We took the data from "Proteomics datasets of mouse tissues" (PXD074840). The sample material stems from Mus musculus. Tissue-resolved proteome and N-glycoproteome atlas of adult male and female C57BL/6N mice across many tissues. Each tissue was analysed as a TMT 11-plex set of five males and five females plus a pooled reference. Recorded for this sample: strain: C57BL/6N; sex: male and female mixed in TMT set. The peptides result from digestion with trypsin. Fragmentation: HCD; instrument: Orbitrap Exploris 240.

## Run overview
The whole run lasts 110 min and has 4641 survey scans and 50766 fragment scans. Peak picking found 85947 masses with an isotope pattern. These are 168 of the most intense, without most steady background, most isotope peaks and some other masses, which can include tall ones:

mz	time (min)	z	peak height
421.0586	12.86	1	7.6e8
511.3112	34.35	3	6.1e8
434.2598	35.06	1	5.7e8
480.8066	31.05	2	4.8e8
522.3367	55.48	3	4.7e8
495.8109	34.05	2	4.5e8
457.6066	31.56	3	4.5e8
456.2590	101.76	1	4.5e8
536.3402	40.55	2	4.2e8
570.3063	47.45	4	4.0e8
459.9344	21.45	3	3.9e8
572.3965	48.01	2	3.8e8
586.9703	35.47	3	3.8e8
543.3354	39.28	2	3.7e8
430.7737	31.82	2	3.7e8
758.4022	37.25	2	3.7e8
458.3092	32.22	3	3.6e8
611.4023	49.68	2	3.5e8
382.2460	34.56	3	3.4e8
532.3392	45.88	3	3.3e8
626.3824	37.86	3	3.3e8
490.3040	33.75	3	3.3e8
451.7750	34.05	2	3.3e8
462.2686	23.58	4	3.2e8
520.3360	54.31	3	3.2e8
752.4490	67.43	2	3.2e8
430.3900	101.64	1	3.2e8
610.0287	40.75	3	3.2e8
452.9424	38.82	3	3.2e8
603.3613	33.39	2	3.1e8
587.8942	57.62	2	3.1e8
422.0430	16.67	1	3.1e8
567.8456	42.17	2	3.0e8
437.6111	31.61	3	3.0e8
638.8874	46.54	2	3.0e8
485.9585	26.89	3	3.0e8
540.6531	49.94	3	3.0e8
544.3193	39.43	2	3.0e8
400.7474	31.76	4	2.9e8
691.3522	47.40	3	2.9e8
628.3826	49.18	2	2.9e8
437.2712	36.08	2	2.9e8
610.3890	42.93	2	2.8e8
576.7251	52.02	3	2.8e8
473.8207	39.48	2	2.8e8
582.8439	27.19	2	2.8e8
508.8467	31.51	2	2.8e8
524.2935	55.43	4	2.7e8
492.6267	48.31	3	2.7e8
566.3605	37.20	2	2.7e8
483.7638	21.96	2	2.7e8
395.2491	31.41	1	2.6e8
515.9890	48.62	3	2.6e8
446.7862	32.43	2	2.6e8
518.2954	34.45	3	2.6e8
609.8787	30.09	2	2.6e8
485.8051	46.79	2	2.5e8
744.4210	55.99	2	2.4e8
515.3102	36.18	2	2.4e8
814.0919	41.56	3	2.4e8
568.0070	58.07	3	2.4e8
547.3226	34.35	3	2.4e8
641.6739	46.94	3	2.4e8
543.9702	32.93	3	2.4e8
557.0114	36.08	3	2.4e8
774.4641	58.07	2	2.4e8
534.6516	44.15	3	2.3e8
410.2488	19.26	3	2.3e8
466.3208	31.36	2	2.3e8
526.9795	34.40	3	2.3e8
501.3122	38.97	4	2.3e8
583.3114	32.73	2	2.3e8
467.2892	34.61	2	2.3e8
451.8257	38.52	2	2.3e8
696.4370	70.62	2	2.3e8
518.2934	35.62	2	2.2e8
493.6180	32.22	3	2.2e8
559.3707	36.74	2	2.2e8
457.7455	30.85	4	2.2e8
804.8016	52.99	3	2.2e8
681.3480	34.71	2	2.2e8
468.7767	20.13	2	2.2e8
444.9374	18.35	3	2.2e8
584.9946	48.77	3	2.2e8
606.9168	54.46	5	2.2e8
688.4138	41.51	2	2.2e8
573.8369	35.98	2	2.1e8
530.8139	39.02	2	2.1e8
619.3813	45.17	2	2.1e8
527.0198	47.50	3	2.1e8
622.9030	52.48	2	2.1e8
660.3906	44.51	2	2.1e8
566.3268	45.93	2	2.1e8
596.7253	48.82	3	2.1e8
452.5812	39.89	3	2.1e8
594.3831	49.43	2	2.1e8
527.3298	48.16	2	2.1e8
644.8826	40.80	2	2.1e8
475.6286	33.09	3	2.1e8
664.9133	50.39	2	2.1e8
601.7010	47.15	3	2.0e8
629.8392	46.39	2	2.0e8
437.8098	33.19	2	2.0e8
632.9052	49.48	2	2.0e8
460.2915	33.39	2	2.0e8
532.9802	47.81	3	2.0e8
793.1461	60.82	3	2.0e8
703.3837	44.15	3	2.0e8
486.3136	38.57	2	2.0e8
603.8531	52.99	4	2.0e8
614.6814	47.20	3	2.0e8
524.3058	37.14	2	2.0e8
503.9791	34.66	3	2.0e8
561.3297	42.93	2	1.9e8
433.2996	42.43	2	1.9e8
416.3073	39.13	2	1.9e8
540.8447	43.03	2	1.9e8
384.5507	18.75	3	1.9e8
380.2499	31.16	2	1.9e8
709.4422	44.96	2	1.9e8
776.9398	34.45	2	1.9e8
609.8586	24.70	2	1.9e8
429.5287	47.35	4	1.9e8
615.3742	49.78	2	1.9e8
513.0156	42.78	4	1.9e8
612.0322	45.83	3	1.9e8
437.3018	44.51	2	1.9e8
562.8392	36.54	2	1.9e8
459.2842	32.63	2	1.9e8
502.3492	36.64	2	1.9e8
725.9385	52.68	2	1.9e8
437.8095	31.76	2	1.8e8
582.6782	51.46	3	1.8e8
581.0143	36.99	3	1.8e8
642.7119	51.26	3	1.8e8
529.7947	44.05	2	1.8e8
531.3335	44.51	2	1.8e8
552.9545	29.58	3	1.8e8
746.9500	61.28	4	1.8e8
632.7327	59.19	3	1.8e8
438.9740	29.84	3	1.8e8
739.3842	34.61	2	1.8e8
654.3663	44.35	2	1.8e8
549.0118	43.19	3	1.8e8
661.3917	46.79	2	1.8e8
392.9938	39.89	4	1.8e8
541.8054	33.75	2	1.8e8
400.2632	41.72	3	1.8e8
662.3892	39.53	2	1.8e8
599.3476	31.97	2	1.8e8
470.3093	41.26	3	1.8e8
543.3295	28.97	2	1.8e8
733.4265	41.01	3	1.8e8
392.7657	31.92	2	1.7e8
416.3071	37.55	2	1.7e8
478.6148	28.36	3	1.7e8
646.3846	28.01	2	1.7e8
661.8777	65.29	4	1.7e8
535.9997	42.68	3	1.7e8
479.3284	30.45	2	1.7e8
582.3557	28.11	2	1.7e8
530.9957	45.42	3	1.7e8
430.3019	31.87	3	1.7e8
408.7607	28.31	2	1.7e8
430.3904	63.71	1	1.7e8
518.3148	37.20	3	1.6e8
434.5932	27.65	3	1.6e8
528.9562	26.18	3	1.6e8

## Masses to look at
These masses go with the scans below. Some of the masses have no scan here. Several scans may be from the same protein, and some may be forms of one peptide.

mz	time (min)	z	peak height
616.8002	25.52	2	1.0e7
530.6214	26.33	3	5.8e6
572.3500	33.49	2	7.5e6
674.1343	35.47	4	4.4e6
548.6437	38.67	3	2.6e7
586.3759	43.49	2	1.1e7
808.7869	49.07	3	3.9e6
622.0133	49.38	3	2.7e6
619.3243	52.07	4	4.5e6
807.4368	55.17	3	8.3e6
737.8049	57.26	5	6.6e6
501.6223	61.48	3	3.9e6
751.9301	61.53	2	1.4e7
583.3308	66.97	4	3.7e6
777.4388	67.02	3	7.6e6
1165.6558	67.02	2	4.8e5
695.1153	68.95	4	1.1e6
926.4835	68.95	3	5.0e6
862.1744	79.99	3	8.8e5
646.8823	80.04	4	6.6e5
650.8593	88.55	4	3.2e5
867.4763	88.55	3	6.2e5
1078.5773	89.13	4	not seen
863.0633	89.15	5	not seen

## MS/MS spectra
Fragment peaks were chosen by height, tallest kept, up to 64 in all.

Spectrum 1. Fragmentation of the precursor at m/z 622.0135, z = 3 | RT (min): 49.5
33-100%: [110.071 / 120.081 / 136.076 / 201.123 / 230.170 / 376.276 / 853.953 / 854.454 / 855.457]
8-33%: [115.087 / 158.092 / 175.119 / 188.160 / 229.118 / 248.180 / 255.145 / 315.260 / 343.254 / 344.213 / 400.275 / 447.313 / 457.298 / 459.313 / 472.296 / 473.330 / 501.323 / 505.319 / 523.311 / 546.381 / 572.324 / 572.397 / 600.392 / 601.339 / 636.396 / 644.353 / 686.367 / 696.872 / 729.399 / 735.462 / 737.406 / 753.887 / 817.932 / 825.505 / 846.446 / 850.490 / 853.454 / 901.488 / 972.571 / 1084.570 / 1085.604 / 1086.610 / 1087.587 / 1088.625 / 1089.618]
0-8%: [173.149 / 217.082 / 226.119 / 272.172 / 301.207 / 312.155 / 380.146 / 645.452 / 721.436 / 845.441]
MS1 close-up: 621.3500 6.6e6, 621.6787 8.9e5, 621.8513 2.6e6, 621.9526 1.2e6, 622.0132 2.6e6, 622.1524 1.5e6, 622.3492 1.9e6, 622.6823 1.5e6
Annotated peaks: 230.170 tag ion | 315.260 a1 | 343.254 b1 | 376.276 y1 | 472.296 b2 | 505.319 y2 | 601.339 b3 | 696.872 y9++ | 729.399 b4 | 737.406 y4
Sequence: [TMT6plex]-LEEQLRETMEK[TMT6plex]
Assignment confidence: highly likely, 90%
Other contenders: n/a

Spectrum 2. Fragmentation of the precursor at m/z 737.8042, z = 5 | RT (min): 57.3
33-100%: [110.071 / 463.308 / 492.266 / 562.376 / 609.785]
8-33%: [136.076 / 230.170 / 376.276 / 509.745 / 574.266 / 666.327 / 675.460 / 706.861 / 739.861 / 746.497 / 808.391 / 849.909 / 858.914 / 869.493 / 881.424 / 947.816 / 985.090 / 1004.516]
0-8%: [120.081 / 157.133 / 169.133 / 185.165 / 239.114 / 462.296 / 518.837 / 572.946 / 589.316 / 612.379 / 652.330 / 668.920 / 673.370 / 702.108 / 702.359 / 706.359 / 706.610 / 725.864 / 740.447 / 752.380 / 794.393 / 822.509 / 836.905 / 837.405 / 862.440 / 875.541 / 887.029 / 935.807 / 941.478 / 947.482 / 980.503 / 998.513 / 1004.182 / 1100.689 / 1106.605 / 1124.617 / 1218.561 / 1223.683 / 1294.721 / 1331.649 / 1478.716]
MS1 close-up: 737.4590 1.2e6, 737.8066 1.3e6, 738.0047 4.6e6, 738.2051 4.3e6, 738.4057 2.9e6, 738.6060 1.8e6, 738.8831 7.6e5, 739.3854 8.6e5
Annotated peaks: 110.071 imm H | 120.081 imm F | 136.076 imm Y | 230.170 tag ion | 239.114 int. HT | 376.276 y1 | 463.308 y2 | 492.266 b2 | 509.745 b6++ | 562.376 y3 | 572.946 b12+++ | 574.266 b7++ | 589.316 b3 | 609.785 b8++ | 666.327 b9++ | 673.370 int. EGK[TMT6plex]E | 675.460 y4 | 739.861 b10++ | 740.447 int. PVEGK[TMT6plex] | 746.497 y5 | 752.380 b4 | 808.391 b11++ | 822.509 y12++ | 849.909 b12-H2O++ | 858.914 b12++ | 862.440 b18+++ | 869.493 int. PVEGK[TMT6plex]E | 881.424 b5 | 887.029 y13++ | 947.482 b21+++ | 947.816 b21+++ M+1 | 980.503 b22+++ | 985.090 y15++ | 1004.182 b23+++ | 1004.516 b23+++ M+1 | 1100.689 y9 | 1218.561 b8 | 1331.649 b9 | 1478.716 b10
Sequence: [TMT6plex]-FDPYEHEALFHTPVEGK[TMT6plex]EPGTVALVSK[TMT6plex]
Assignment confidence: almost certain, 99%
Other contenders: n/a

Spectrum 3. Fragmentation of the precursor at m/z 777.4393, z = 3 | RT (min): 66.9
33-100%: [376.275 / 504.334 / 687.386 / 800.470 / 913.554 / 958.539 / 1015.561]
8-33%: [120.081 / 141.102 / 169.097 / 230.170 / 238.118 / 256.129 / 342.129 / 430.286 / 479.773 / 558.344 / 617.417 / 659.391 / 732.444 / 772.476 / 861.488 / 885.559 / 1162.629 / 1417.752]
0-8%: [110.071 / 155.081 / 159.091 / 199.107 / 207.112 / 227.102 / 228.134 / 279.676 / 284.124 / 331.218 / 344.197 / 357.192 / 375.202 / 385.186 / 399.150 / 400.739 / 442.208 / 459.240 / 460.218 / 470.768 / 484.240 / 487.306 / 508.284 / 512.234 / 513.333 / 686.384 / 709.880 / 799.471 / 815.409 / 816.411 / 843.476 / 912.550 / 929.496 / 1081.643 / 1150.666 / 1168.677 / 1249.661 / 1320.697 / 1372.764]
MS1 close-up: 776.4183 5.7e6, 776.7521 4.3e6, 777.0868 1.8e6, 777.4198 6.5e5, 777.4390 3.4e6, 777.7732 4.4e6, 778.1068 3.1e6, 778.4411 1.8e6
Annotated peaks: 120.081 imm F | 141.102 int. PA-CO | 155.081 int. GP | 169.097 int. PA | 199.107 int. PE-CO | 227.102 int. PE | 228.134 int. VQ | 230.170 tag ion | 238.118 int. PAS-H2O | 256.129 int. PAS | 284.124 int. GPE | 331.218 b1 | 342.129 int. PED | 376.275 y1 | 399.150 int. GPED | 430.286 b2 | 460.218 int. PASFG | 470.768 y6-H2O++ | 479.773 y6++ | 487.306 y2-NH3 | 504.334 y2 | 508.284 y7++ | 558.344 b3 | 617.417 y3 | 659.391 a4 | 687.386 b4 | 732.444 y4 | 772.476 a5 | 800.470 b5 | 843.476 y5-H2O | 861.488 y5 | 885.559 a6 | 913.554 b6 | 958.539 y6 | 1015.561 y7 | 1081.643 b8 | 1150.666 b9-H2O | 1162.629 y8 | 1168.677 b9 | 1249.661 y9 | 1320.697 y10 | 1372.764 b11 | 1417.752 y11
Sequence: [TMT6plex]-TVQELLPASFGPEDLQK[TMT6plex]
Assignment confidence: almost certain, 99%
Other contenders: n/a

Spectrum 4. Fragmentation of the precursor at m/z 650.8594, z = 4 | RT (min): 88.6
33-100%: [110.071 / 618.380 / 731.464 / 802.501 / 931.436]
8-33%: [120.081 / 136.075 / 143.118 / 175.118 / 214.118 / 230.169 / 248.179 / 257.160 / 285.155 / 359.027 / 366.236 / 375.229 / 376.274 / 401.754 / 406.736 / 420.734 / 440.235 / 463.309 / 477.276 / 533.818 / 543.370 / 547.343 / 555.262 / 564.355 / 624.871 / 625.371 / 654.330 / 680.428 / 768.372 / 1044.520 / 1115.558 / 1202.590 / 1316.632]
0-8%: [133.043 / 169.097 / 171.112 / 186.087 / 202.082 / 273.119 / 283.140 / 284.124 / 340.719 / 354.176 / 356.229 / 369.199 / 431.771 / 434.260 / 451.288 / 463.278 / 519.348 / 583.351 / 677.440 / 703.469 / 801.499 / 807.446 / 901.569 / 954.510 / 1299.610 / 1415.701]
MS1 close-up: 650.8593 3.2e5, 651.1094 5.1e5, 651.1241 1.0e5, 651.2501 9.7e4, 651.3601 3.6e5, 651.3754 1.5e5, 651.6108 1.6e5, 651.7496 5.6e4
Annotated peaks: 110.071 imm H | 120.081 imm F | 136.075 imm Y | 143.118 int. GL-CO | 171.112 int. GL | 175.118 y1 | 186.087 int. AGG | 202.082 int. NS | 214.118 int. VN | 230.169 tag ion | 273.119 int. NSA | 285.155 int. VAGG | 369.199 y3 | 434.260 b2 | 440.235 y4 | 519.348 a3 | 547.343 b3 | 555.262 y5 | 618.380 b4 | 654.330 y6 | 703.469 a5 | 731.464 b5 | 768.372 y7 | 802.501 b6 | 901.569 b7 | 931.436 y8 | 1044.520 y9 | 1115.558 y10 | 1202.590 y11 | 1299.610 y12-NH3 | 1316.632 y12 | 1415.701 y13
Sequence: [TMT6plex]-FGLALAVAGGVVNSALYNVDAGHR
Assignment confidence: almost certain, 99%
Other contenders: n/a

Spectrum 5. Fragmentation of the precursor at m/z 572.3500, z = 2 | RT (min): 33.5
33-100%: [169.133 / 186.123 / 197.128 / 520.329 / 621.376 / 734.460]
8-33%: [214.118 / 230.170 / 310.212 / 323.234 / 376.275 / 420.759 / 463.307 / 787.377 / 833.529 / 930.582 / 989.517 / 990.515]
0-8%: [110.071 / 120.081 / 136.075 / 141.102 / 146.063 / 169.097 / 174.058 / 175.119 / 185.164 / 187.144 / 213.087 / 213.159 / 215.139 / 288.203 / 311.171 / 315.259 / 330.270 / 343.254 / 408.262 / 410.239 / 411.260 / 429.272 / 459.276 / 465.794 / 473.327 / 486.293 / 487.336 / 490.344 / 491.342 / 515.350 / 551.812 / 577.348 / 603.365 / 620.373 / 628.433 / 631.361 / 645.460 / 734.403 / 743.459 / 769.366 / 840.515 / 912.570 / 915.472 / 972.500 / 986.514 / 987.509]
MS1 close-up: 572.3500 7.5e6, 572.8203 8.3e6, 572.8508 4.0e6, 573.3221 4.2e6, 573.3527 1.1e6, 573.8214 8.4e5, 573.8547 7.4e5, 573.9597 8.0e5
Annotated peaks: 169.133 int. VP-CO | 185.164 int. VI-CO | 186.123 a2 | 187.144 int. IT-CO | 197.128 int. VP | 213.159 int. VI | 214.118 b2 | 215.139 int. IT | 230.170 tag ion | 310.212 int. PVI | 311.171 b3 | 376.275 y1 | 408.262 y6-H2O++ | 410.239 b4 | 411.260 int. PVIT | 463.307 y2 | 465.794 y7++ | 520.329 y3 | 603.365 y4-H2O | 621.376 y4 | 734.460 y5 | 833.529 y6 | 912.570 y7-H2O | 930.582 y7
Sequence: NVPVITGSK[TMT6plex]
Assignment confidence: almost certain, 99%
Other contenders: n/a

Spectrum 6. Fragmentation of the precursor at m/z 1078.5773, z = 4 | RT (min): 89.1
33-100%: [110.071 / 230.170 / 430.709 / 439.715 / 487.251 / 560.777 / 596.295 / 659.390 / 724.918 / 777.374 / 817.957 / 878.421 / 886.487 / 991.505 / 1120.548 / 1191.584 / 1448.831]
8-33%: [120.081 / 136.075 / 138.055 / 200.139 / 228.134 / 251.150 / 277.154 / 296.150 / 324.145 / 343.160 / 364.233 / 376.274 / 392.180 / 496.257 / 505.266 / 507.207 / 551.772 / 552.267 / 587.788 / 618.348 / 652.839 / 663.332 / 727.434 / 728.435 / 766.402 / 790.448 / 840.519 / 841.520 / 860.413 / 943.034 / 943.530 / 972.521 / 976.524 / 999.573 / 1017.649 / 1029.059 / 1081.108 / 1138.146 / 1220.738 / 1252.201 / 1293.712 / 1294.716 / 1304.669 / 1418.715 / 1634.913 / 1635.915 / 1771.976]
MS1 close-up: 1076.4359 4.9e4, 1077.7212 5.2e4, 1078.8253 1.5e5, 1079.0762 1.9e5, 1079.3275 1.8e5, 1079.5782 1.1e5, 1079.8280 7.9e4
Annotated peaks: 110.071 imm H | 120.081 imm F | 136.075 imm Y | 200.139 int. LN-CO | 228.134 int. LN | 230.170 tag ion | 251.150 int. IH | 277.154 int. YL | 296.150 int. HW-CO | 324.145 int. HW | 343.160 int. NLD | 364.233 int. LIH | 376.274 y1 | 392.180 int. LDY | 505.266 int. LDYL | 507.207 int. DYLD | 659.390 y4 | 663.332 b4 | 724.918 y9++ | 777.374 b5 | 790.448 int. PMGFK[TMT6plex] | 817.957 y10++ | 860.413 b6-H2O | 878.421 b6 | 886.487 y11++ | 943.034 y12++ | 943.530 y12++ M+1 | 991.505 b7 | 999.573 y13++ | 1081.108 y14++ | 1120.548 b8 | 1191.584 b9 | 1220.738 y7 | 1304.669 b10 | 1418.715 b11 | 1448.831 y9 | 1634.913 y10 | 1635.915 y10 M+1 | 1771.976 y11
Sequence: [TMT6plex]-TAC[Carbamidomethyl]TNTLEALNLDYLDLYLIHWPMGFK[TMT6plex]PGEK[TMT6plex]
Assignment confidence: almost certain, 99%
Other contenders: n/a

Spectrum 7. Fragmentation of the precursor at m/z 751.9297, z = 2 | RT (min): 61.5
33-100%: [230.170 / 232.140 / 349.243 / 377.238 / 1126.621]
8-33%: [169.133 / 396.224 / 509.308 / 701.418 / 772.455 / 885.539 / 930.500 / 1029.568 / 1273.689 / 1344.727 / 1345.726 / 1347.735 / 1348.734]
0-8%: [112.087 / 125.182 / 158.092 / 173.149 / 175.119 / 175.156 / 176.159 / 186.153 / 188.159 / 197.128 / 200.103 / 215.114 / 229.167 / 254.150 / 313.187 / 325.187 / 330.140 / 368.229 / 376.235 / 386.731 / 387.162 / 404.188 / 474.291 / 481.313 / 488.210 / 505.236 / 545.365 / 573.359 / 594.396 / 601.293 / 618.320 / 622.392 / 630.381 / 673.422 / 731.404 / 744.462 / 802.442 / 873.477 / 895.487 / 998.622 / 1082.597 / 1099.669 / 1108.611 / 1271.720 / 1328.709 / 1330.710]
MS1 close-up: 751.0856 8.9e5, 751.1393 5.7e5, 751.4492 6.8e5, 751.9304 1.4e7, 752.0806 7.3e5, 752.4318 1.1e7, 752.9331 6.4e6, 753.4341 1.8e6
Annotated peaks: 112.087 imm R-NH3 | 158.092 y1-NH3 | 169.133 int. PV-CO | 175.119 y1 | 197.128 int. PV | 200.103 int. GAA | 215.114 y2-NH3 | 230.170 tag ion | 232.140 y2 | 254.150 int. PVG | 313.187 int. GAAL | 325.187 int. PVGA | 330.140 y3-NH3 | 349.243 a1 | 377.238 b1 | 387.162 y4-NH3 | 396.224 int. PVGAA | 404.188 y4 | 474.291 b2 | 488.210 y5-NH3 | 505.236 y5 | 509.308 int. PVGAAL | 545.365 a3 | 573.359 b3 | 601.293 y6-NH3 | 618.320 y6 | 630.381 b4 | 673.422 a5 | 701.418 b5 | 731.404 y7 | 744.462 a6 | 772.455 b6 | 802.442 y8 | 873.477 y9 | 885.539 b7 | 930.500 y10 | 998.622 b8 | 1029.568 y11 | 1099.669 b9 | 1108.611 y12-H2O | 1126.621 y12 | 1271.720 b11
Sequence: [TMT6plex]-FPVGAALLTGDGR
Assignment confidence: almost certain, 99%
Other contenders: n/a

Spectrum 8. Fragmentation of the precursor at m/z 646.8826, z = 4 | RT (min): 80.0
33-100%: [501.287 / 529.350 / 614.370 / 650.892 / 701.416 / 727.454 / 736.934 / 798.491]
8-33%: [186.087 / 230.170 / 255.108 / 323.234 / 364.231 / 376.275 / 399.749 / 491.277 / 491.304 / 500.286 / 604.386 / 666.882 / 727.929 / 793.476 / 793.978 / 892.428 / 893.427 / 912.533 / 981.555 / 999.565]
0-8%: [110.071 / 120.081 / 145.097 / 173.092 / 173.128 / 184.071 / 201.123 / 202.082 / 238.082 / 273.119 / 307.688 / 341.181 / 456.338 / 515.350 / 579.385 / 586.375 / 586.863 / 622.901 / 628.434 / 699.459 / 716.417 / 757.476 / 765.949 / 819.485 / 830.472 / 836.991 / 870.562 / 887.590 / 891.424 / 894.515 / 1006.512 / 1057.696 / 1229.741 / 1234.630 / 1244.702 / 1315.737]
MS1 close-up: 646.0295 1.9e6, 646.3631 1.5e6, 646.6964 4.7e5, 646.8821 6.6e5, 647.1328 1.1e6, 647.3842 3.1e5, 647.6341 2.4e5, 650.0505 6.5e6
Annotated peaks: 145.097 int. AT-CO | 173.092 int. AT | 173.128 int. SL-CO | 184.071 int. NS-H2O | 186.087 int. AN | 201.123 int. SL | 202.082 int. NS | 230.170 tag ion | 255.108 int. ANS-H2O | 273.119 int. ANS | 323.234 y3++ | 376.275 y1 | 501.287 b3 | 515.350 y2-NH3 | 529.350 y7++ | 586.375 a4 | 586.863 y8++ | 614.370 b4 | 628.434 y3-NH3 | 650.892 y10++ | 699.459 a5 | 701.416 y11++ | 727.454 b5 | 727.929 y12-H2O++ | 736.934 y12++ | 757.476 y4-NH3 | 793.476 y13++ | 793.978 y13++ M+1 | 798.491 b6 | 836.991 y14++ | 870.562 y5-NH3 | 887.590 y5 | 894.515 b7-H2O | 912.533 b7 | 981.555 b8-H2O | 999.565 b8 | 1057.696 y7 | 1229.741 y9
Sequence: [TMT6plex]-AAELIANSLATAGDGLIELRK[TMT6plex]
Assignment confidence: almost certain, 99%
Other contenders: n/a

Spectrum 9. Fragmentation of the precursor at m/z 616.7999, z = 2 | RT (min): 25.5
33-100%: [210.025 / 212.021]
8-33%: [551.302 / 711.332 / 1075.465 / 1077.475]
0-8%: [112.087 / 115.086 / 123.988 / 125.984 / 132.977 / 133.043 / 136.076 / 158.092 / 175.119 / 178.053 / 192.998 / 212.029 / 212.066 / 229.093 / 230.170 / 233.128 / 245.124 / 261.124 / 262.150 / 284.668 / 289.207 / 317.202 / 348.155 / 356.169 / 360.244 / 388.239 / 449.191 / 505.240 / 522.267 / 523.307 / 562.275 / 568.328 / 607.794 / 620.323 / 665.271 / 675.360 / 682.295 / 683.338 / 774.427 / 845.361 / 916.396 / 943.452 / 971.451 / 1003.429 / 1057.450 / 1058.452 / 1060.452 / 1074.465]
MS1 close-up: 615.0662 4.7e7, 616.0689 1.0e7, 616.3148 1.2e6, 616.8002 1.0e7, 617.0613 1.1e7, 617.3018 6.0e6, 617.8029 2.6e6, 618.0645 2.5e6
Annotated peaks: 112.087 imm R-NH3 | 133.043 imm C(cam) | 136.076 imm Y | 158.092 y1-NH3 | 175.119 y1 | 230.170 tag ion | 245.124 y2-NH3 | 262.150 y2 | 289.207 a1 | 317.202 b1 | 348.155 int. PYS | 360.244 a2 | 388.239 b2 | 505.240 y4-NH3 | 522.267 y4 | 523.307 a3 | 551.302 b3 | 607.794 p-H2O++ | 665.271 y5-NH3 | 682.295 y5 | 683.338 a4 | 711.332 b4 | 845.361 y6 | 916.396 y7 | 943.452 a6 | 971.451 b6
Sequence: [TMT6plex]-SAYC[Carbamidomethyl]PYSR
Assignment confidence: almost certain, 99%
Other contenders: n/a

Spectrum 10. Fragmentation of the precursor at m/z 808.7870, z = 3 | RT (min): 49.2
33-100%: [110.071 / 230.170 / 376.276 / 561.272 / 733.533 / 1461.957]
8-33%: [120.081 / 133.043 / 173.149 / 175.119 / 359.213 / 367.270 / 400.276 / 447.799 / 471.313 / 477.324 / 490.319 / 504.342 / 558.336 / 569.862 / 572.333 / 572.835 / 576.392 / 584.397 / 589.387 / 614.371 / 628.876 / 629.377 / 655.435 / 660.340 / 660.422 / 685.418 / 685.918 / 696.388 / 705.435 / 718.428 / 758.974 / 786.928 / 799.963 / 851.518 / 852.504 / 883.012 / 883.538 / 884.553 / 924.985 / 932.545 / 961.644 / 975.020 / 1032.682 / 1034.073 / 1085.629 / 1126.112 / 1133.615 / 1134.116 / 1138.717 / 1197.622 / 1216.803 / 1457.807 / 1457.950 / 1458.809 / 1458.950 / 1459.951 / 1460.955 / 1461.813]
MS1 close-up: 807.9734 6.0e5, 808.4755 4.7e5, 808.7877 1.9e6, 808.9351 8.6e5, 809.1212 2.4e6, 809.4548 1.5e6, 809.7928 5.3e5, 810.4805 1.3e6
Annotated peaks: 120.081 imm F | 230.170 tag ion | 359.213 b1 | 376.276 y1 | 477.324 y2 | 561.272 b3 | 576.392 y3 | 614.371 b7++ | 655.435 int. PLK[TMT6plex]S | 660.340 b4 | 705.435 y4 | 786.928 b10++ | 852.504 y5 | 883.012 y11++ | 924.985 b12++ | 932.545 y12++ | 1197.622 y8
Sequence: [TMT6plex]-ESDVPLK[TMT6plex]SEEFEVTK[TMT6plex]
Assignment confidence: almost certain, 99%
Other contenders: n/a

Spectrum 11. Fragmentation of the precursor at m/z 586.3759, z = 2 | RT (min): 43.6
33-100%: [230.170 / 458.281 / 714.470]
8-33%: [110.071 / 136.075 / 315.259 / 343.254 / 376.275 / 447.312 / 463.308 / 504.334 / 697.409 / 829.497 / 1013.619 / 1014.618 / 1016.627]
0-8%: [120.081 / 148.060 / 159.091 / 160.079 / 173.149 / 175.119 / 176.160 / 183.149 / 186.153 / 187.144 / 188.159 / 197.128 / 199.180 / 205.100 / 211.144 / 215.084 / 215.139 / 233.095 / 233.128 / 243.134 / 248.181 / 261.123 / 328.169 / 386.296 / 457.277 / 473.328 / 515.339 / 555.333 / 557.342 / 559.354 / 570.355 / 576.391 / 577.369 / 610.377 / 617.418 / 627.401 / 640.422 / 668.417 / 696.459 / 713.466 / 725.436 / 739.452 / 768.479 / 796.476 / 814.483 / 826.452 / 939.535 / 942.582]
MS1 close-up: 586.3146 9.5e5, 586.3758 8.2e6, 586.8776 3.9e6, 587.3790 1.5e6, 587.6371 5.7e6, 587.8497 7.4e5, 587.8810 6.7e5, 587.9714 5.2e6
Annotated peaks: 183.149 int. PI-CO | 211.144 int. PI | 230.170 tag ion | 315.259 a1 | 343.254 b1 | 376.275 y1 | 447.312 y2 | 458.281 b2 | 504.334 y3 | 555.333 b3 | 577.369 p-H2O++ | 617.418 y4 | 640.422 a4 | 668.417 b4 | 714.470 y5 | 725.436 b5 | 768.479 a6 | 796.476 b6 | 829.497 y6
Sequence: [TMT6plex]-LDPIGAK[TMT6plex]
Assignment confidence: almost certain, 99%
Other contenders: n/a

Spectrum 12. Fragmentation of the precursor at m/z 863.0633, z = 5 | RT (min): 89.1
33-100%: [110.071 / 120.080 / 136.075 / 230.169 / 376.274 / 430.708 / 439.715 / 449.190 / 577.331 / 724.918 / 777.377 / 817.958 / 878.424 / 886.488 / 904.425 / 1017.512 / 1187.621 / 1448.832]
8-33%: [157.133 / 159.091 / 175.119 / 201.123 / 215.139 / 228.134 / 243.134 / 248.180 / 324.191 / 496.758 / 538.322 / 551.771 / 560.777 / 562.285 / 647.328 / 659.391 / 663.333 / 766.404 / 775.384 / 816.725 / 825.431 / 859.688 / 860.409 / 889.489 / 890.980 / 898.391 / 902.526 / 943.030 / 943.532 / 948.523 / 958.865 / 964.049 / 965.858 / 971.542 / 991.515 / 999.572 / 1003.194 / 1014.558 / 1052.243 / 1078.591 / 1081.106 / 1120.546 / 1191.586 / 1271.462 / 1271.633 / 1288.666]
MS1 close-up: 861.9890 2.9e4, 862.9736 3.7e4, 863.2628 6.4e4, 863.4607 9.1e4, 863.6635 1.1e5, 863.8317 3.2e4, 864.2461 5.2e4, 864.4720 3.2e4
The same neutral mass as scan 6, in a different charge state and at about the same time. The peaks in common include that scan's y4, y9, y9++, y10++, y11++, y12++, y13++ and y14++.
Annotated peaks: 110.071 imm H | 120.080 imm F | 136.075 imm Y | 159.091 imm W | 215.139 int. TL | 228.134 int. LN | 230.169 tag ion | 243.134 int. LE | 376.274 y1 | 562.285 b3 | 659.391 y4 | 663.333 b4 | 724.918 y9++ | 777.377 b5 | 817.958 y10++ | 860.409 b6-H2O | 878.424 b6 | 886.488 y11++ | 943.030 y12++ | 943.532 y12++ M+1 | 991.515 b7 | 999.572 y13++ | 1081.106 y14++ | 1120.546 b8 | 1191.586 b9 | 1448.832 y9
Sequence: [TMT6plex]-TAC[Carbamidomethyl]TNTLEALNLDYLDLYLIHWPMGFK[TMT6plex]PGEK[TMT6plex]
Assignment confidence: almost certain, 99%
Other contenders: n/a

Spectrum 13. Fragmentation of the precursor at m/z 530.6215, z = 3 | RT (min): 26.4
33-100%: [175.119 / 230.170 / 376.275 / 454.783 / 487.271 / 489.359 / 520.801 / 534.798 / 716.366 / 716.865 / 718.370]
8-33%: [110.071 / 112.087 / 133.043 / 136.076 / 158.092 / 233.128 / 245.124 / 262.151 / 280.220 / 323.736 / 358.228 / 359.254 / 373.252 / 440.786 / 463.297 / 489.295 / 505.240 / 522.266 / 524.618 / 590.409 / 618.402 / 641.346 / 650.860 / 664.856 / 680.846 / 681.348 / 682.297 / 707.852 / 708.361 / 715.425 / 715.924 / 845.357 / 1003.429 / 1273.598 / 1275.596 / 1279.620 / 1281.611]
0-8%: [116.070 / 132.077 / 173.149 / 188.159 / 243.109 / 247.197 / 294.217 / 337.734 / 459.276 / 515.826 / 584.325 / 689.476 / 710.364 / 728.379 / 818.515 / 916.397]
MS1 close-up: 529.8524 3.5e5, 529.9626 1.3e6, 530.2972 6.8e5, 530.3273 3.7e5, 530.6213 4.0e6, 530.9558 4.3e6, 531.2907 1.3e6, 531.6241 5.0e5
Compared with scan 9, this peptide measures about 357.26 Da heavier. Shared peaks include that scan's y1, y2, y4, y5, y6 and y7.
Annotated peaks: 112.087 imm R-NH3 | 133.043 imm C(cam) | 136.076 imm Y | 158.092 y1-NH3 | 175.119 y1 | 230.170 tag ion | 245.124 y2-NH3 | 262.151 y2 | 294.217 b1++ | 337.734 b2++ | 373.252 b3++ | 454.783 b4++ | 505.240 y4-NH3 | 522.266 y4 | 524.618 p-H2O+++ | 534.798 b5++ | 664.856 b7++ | 682.297 y5 | 845.357 y6 | 916.397 y7 | 1003.429 y8
Sequence: [TMT6plex]-K[TMT6plex]SAYC[Carbamidomethyl]PYSR
Assignment confidence: almost certain, 99%
Other contenders: n/a

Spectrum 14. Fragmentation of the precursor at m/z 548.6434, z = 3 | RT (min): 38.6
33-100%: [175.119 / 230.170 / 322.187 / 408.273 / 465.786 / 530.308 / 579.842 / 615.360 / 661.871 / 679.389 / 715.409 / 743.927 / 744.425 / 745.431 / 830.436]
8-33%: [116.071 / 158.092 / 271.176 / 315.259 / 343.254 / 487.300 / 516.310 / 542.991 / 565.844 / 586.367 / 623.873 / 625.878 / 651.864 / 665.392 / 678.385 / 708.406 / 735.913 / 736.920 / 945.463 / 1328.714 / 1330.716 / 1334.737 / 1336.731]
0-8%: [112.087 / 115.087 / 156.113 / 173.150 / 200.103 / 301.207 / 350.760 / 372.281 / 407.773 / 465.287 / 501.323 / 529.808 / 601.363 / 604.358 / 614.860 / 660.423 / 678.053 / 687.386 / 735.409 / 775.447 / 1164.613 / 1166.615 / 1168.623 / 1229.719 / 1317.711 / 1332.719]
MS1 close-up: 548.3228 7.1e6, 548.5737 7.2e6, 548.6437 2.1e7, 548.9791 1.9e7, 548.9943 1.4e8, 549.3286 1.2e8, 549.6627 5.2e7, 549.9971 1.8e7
Annotated peaks: 112.087 imm R-NH3 | 158.092 y1-NH3 | 175.119 y1 | 230.170 tag ion | 301.207 b1 | 322.187 y2 | 501.323 b3 | 604.358 b7++ | 661.871 b8++ | 687.386 b5 | 735.409 b9++ | 735.913 b9++ M+1
Sequence: [TMT6plex]-AISEGYK[TMT6plex]DFR
Assignment confidence: almost certain, 99%
Other contenders: n/a

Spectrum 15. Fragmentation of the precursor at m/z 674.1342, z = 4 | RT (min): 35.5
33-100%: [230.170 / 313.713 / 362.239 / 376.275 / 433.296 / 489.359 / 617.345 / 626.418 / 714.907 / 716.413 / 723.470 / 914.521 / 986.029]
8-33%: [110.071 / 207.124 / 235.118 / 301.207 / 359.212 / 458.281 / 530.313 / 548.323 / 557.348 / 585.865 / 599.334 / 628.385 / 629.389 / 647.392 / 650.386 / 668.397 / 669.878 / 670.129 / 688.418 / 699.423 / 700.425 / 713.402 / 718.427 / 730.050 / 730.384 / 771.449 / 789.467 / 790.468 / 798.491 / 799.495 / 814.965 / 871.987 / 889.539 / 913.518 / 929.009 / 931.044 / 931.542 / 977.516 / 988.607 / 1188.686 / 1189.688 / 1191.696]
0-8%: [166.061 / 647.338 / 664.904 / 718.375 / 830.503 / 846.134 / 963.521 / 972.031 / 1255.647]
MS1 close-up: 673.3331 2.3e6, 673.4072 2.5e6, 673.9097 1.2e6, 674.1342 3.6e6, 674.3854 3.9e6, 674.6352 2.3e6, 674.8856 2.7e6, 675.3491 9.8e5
Annotated peaks: 110.071 imm H | 207.124 int. PH-CO | 230.170 tag ion | 235.118 int. PH | 301.207 b1 | 313.713 y3++ | 362.239 y4++ | 376.275 y1 | 489.359 y2 | 530.313 b3 | 585.865 b7++ | 599.334 b4-H2O | 617.345 b4 | 626.418 y3 | 650.386 b8++ | 669.878 p-NH3++++ | 670.129 p-NH3++++ M+1 | 688.418 a5 | 713.402 int. PK[TMT6plex]EE | 714.907 b9++ | 716.413 b5 | 723.470 y4 | 771.449 b10++ | 814.965 b11++ | 871.987 b12++ | 913.518 int. PK[TMT6plex]EEIS | 929.009 b13++ | 977.516 b14-NH3++ | 986.029 b14++
Sequence: [TMT6plex]-ATQSVPK[TMT6plex]EEISNNNPHLK[TMT6plex]
Assignment confidence: almost certain, 99%
Other contenders: n/a

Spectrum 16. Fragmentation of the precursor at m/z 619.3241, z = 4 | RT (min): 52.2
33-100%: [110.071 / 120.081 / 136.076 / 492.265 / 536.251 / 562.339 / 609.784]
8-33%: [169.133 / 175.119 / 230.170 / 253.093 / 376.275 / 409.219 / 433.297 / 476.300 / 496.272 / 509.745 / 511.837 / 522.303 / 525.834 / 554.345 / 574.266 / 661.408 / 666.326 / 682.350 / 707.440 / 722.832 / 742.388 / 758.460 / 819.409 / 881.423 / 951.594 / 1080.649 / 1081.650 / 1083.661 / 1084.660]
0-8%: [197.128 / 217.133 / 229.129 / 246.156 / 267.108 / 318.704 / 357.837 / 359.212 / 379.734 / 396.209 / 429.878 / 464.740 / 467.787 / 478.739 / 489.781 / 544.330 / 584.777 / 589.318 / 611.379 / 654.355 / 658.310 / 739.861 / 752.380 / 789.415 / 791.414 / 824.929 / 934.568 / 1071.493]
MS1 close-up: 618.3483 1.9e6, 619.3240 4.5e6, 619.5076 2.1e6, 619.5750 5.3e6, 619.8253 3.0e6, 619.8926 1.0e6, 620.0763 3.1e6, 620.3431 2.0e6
Against scan 2, this peptide measures about 1210.72 Da lighter. Shared peaks include that scan's b4, b5, b6++, b7++, b8++, b9++, b10++ and y1. Shifted by that mass, divided by the ion's charge: scan 2's y15++ to 379.734 (y5++ here).
Annotated peaks: 110.071 imm H | 120.081 imm F | 136.076 imm Y | 169.133 int. PV-CO | 197.128 int. PV | 230.170 tag ion | 267.108 int. EH | 376.275 y1 | 379.734 y5++ | 433.297 y2 | 489.781 y7-H2O++ | 492.265 b2 | 509.745 b6++ | 544.330 y3-H2O | 562.339 y3 | 574.266 b7++ | 589.318 b3 | 609.784 b8++ | 661.408 y4 | 666.326 b9++ | 739.861 b10++ | 752.380 b4 | 758.460 y5 | 881.423 b5
Sequence: [TMT6plex]-FDPYEHEALFHTPVEGK[TMT6plex]
Assignment confidence: almost certain, 99%
Other contenders: n/a

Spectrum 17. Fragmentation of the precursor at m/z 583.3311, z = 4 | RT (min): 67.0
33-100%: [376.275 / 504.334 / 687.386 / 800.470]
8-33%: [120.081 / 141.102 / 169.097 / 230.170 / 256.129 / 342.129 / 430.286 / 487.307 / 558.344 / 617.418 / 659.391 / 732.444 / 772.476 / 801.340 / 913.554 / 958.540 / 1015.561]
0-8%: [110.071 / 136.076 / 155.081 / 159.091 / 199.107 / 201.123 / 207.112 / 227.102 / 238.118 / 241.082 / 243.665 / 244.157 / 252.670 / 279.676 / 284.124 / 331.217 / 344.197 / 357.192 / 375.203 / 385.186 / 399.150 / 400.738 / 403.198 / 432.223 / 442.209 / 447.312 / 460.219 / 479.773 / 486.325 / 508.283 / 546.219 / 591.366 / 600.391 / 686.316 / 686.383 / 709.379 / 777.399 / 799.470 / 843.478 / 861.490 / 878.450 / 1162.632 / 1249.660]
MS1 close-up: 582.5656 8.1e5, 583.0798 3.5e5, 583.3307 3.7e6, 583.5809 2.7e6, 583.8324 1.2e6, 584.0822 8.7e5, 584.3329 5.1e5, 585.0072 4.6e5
Same neutral mass as scan 3, at another charge and at about the same time. Shared peaks include that scan's y4, y5, y6, y6++, y7, y7++, y8 and y9.
Annotated peaks: 120.081 imm F | 141.102 int. PA-CO | 155.081 int. GP | 169.097 int. PA | 199.107 int. PE-CO | 227.102 int. PE | 230.170 tag ion | 238.118 int. PAS-H2O | 244.157 y2-NH3++ | 252.670 y2++ | 256.129 int. PAS | 284.124 int. GPE | 331.217 b1 | 342.129 int. PED | 376.275 y1 | 399.150 int. GPED | 403.198 int. PASF | 430.286 b2 | 460.219 int. PASFG | 479.773 y6++ | 486.325 y2-H2O | 487.307 y2-NH3 | 504.334 y2 | 508.283 y7++ | 558.344 b3 | 600.391 y3-NH3 | 617.418 y3 | 659.391 a4 | 687.386 b4 | 709.379 y11++ | 732.444 y4 | 772.476 a5 | 800.470 b5 | 843.478 y5-H2O | 861.490 y5 | 913.554 b6 | 958.540 y6 | 1015.561 y7 | 1162.632 y8 | 1249.660 y9
Sequence: [TMT6plex]-TVQELLPASFGPEDLQK[TMT6plex]
Assignment confidence: almost certain, 99%
Other contenders: n/a

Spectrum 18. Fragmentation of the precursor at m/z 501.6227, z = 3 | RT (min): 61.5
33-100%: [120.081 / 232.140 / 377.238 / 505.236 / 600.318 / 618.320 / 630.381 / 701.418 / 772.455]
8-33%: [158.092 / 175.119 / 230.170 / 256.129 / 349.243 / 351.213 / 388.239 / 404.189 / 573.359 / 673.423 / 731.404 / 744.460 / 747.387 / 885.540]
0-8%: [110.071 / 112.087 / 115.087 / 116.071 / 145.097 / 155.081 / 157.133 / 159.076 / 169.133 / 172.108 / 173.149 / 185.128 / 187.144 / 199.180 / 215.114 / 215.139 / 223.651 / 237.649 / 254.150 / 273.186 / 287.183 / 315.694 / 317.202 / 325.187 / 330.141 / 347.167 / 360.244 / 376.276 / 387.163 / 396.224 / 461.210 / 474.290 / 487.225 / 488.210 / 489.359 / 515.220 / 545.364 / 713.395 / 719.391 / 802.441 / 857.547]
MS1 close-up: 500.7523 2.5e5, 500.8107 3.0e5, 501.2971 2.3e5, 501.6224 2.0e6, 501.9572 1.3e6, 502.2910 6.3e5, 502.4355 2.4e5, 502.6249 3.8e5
Same neutral mass as scan 7, in a different charge state and at about the same time. Recurring here: scan 7's b7, y1, y2, y4, y5, y6, y7 and y8.
Annotated peaks: 112.087 imm R-NH3 | 120.081 imm F | 157.133 int. AL-CO | 158.092 y1-NH3 | 159.076 int. TG | 175.119 y1 | 185.128 int. AL | 187.144 int. LT-CO | 215.114 y2-NH3 | 215.139 int. LT | 230.170 tag ion | 232.140 y2 | 254.150 int. PVG | 325.187 int. PVGA | 330.141 y3-NH3 | 347.167 y3 | 349.243 a1 | 377.238 b1 | 387.163 y4-NH3 | 396.224 int. PVGAA | 404.189 y4 | 474.290 b2 | 487.225 y5-H2O | 488.210 y5-NH3 | 505.236 y5 | 545.364 a3 | 573.359 b3 | 618.320 y6 | 630.381 b4 | 673.423 a5 | 701.418 b5 | 713.395 y7-H2O | 731.404 y7 | 744.460 a6 | 772.455 b6 | 802.441 y8 | 857.547 a7 | 885.540 b7
Sequence: [TMT6plex]-FPVGAALLTGDGR
Assignment confidence: almost certain, 99%
Other contenders: n/a

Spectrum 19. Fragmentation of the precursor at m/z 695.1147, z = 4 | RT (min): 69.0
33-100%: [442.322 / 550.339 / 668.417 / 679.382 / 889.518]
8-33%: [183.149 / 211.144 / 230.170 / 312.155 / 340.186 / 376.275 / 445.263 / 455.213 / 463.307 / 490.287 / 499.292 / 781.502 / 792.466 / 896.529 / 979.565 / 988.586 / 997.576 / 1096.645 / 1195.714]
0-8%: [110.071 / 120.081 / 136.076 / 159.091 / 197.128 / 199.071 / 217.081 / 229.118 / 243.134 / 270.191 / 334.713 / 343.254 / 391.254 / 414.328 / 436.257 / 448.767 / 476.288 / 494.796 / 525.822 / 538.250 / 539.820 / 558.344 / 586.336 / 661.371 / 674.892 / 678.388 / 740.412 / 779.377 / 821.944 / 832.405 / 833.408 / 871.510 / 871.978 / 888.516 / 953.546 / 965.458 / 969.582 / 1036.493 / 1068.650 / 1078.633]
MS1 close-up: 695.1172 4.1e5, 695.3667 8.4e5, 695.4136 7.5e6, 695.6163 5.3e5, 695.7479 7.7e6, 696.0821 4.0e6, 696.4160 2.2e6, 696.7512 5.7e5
Annotated peaks: 120.081 imm F | 136.076 imm Y | 159.091 imm W | 230.170 tag ion | 661.371 y6-NH3 | 674.892 y10++ | 678.388 y6 | 740.412 y11++ | 779.377 b5 | 821.944 y12++ | 965.458 b6 | 1036.493 b7
Sequence: [TMT6plex]-EFGTDWAVYMTK[TMT6plex]PDGTFVVR
Assignment confidence: highly likely, 90%
Other contenders: n/a
Likely also present: [TMT6plex]-LVPELDTVVPLESSK[TMT6plex], charge 3, m/z 695.41; its peaks: 376.275 y1 | 442.322 b2 | 463.307 y2 | 550.339 y3 | 668.417 b4 | 679.382 y4 | 781.502 b5 | 792.466 y5 | 889.518 y6 | 896.529 b6 | 988.586 y7 | 997.576 b7 | 1096.645 b8 | 1195.714 b9

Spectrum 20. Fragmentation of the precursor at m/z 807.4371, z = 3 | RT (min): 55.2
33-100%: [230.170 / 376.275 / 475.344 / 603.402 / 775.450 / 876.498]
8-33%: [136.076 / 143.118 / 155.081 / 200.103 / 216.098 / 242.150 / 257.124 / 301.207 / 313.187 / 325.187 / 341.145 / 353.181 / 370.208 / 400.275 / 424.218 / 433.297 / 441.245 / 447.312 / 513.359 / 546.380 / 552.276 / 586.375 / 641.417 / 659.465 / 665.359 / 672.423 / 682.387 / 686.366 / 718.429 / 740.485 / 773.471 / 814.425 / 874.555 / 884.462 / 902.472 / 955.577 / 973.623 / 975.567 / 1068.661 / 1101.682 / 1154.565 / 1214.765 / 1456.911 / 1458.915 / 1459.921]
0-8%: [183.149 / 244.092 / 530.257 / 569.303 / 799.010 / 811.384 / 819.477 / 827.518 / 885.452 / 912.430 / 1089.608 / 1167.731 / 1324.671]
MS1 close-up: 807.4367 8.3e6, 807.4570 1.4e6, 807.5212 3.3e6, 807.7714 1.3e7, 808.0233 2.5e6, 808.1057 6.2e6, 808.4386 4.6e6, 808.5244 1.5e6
Annotated peaks: none
Sequence: unknown
A peptide near this m/z would explain some peaks: [TMT6plex]-VNAGDQPGADLGPLITPQAK[TMT6plex], charge 3, m/z 807.46; its peaks: 376.275 y1 | 447.312 y2 | 672.423 y4 | 686.366 b5 | 773.471 y5 | 814.425 b6 | 1154.565 b10 | 1324.671 b12

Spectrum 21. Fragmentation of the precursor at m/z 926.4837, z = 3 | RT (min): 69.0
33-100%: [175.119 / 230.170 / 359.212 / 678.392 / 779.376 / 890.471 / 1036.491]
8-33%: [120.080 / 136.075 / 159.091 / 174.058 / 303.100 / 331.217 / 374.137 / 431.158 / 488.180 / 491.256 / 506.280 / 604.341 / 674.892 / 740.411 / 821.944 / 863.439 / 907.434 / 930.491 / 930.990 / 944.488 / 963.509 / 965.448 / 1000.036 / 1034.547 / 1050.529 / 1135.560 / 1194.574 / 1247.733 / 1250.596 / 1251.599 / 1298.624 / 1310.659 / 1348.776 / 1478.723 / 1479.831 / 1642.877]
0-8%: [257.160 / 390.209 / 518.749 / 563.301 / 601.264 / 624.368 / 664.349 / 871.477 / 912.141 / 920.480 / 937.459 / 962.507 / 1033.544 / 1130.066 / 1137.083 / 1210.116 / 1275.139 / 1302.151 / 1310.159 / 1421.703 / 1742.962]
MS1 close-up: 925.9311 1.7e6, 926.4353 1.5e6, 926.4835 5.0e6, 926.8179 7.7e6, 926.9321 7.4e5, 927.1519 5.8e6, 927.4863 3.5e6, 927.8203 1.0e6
The same neutral mass as scan 19, at another charge and at about the same time. Recurring here: that scan's b5, b6, b7, y6, y10++, y11++ and y12++.
Annotated peaks: 120.080 imm F | 136.075 imm Y | 159.091 imm W | 175.119 y1 | 230.170 tag ion | 257.160 y2-NH3 | 331.217 a1 | 359.212 b1 | 506.280 b2 | 563.301 b3 | 604.341 y5-NH3 | 624.368 y9++ | 664.349 b4 | 674.892 y10++ | 678.392 y6 | 740.411 y11++ | 779.376 b5 | 821.944 y12++ | 871.477 y13++ | 890.471 y8 | 920.480 p-H2O+++ | 937.459 a6 | 944.488 b12++ | 965.448 b6 | 1000.036 y15++ | 1036.491 b7 | 1050.529 b14++ | 1135.560 b8 | 1194.574 b17-NH3++ | 1210.116 y19++ | 1247.733 y9 | 1298.624 b9 | 1348.776 y10 | 1642.877 y12
Sequence: [TMT6plex]-EFGTDWAVYMTK[TMT6plex]PDGTFVVR
Assignment confidence: almost certain, 99%
Other contenders: n/a

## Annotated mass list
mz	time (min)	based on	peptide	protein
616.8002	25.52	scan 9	[TMT6plex]-SAYC[Carbamidomethyl]PYSR	Cda
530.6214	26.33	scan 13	[TMT6plex]-K[TMT6plex]SAYC[Carbamidomethyl]PYSR	Cda
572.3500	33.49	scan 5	NVPVITGSK[TMT6plex]	Phb1
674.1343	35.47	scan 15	[TMT6plex]-ATQSVPK[TMT6plex]EEISNNNPHLK[TMT6plex]	Grpel1
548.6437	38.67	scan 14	[TMT6plex]-AISEGYK[TMT6plex]DFR	Cda
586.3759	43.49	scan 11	[TMT6plex]-LDPIGAK[TMT6plex]	Grpel1
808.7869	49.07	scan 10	[TMT6plex]-ESDVPLK[TMT6plex]SEEFEVTK[TMT6plex]	Mydgf
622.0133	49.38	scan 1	[TMT6plex]-LEEQLRETMEK[TMT6plex]	Grpel1
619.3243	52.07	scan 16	[TMT6plex]-FDPYEHEALFHTPVEGK[TMT6plex]	Grpel1
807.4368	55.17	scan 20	unknown	-
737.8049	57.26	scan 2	[TMT6plex]-FDPYEHEALFHTPVEGK[TMT6plex]EPGTVALVSK[TMT6plex]	Grpel1
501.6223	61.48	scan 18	[TMT6plex]-FPVGAALLTGDGR	Cda
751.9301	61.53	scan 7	[TMT6plex]-FPVGAALLTGDGR	Cda
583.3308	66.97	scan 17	[TMT6plex]-TVQELLPASFGPEDLQK[TMT6plex]	Cda
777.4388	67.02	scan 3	[TMT6plex]-TVQELLPASFGPEDLQK[TMT6plex]	Cda
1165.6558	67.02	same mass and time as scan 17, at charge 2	[TMT6plex]-TVQELLPASFGPEDLQK[TMT6plex]	Cda
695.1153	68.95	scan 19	[TMT6plex]-EFGTDWAVYMTK[TMT6plex]PDGTFVVR	Cda
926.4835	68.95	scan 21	[TMT6plex]-EFGTDWAVYMTK[TMT6plex]PDGTFVVR	Cda
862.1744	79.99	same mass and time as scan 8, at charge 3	[TMT6plex]-AAELIANSLATAGDGLIELRK[TMT6plex]	Phb1
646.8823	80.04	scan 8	[TMT6plex]-AAELIANSLATAGDGLIELRK[TMT6plex]	Phb1
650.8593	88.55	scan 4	[TMT6plex]-FGLALAVAGGVVNSALYNVDAGHR	Phb1
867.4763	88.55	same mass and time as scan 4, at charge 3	[TMT6plex]-FGLALAVAGGVVNSALYNVDAGHR	Phb1
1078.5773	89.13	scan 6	[TMT6plex]-TAC[Carbamidomethyl]TNTLEALNLDYLDLYLIHWPMGFK[TMT6plex]PGEK[TMT6plex]	Akr1e2
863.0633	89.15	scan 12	[TMT6plex]-TAC[Carbamidomethyl]TNTLEALNLDYLDLYLIHWPMGFK[TMT6plex]PGEK[TMT6plex]	Akr1e2

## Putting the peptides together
- Scans 1, 2, 11, 15 and 16: 5 peptides of GrpE protein homolog 1, mitochondrial (Grpel1, Q99LP6). These scans cover residues 67-77, 121-138 and 163-196 of its 217 residues.
- Scans 3, 7, 9, 13, 14, 17, 18, 19 and 21: 6 peptides of Cytidine deaminase (Cda, P56389). These scans cover residues 27-48, 74-83 and 108-144 of its 146 residues.
- Scans 4, 5 and 8: 3 peptides of Prohibitin 1 (Phb1, P67778). These scans cover residues 12-35, 75-83 and 220-240 of its 272 residues.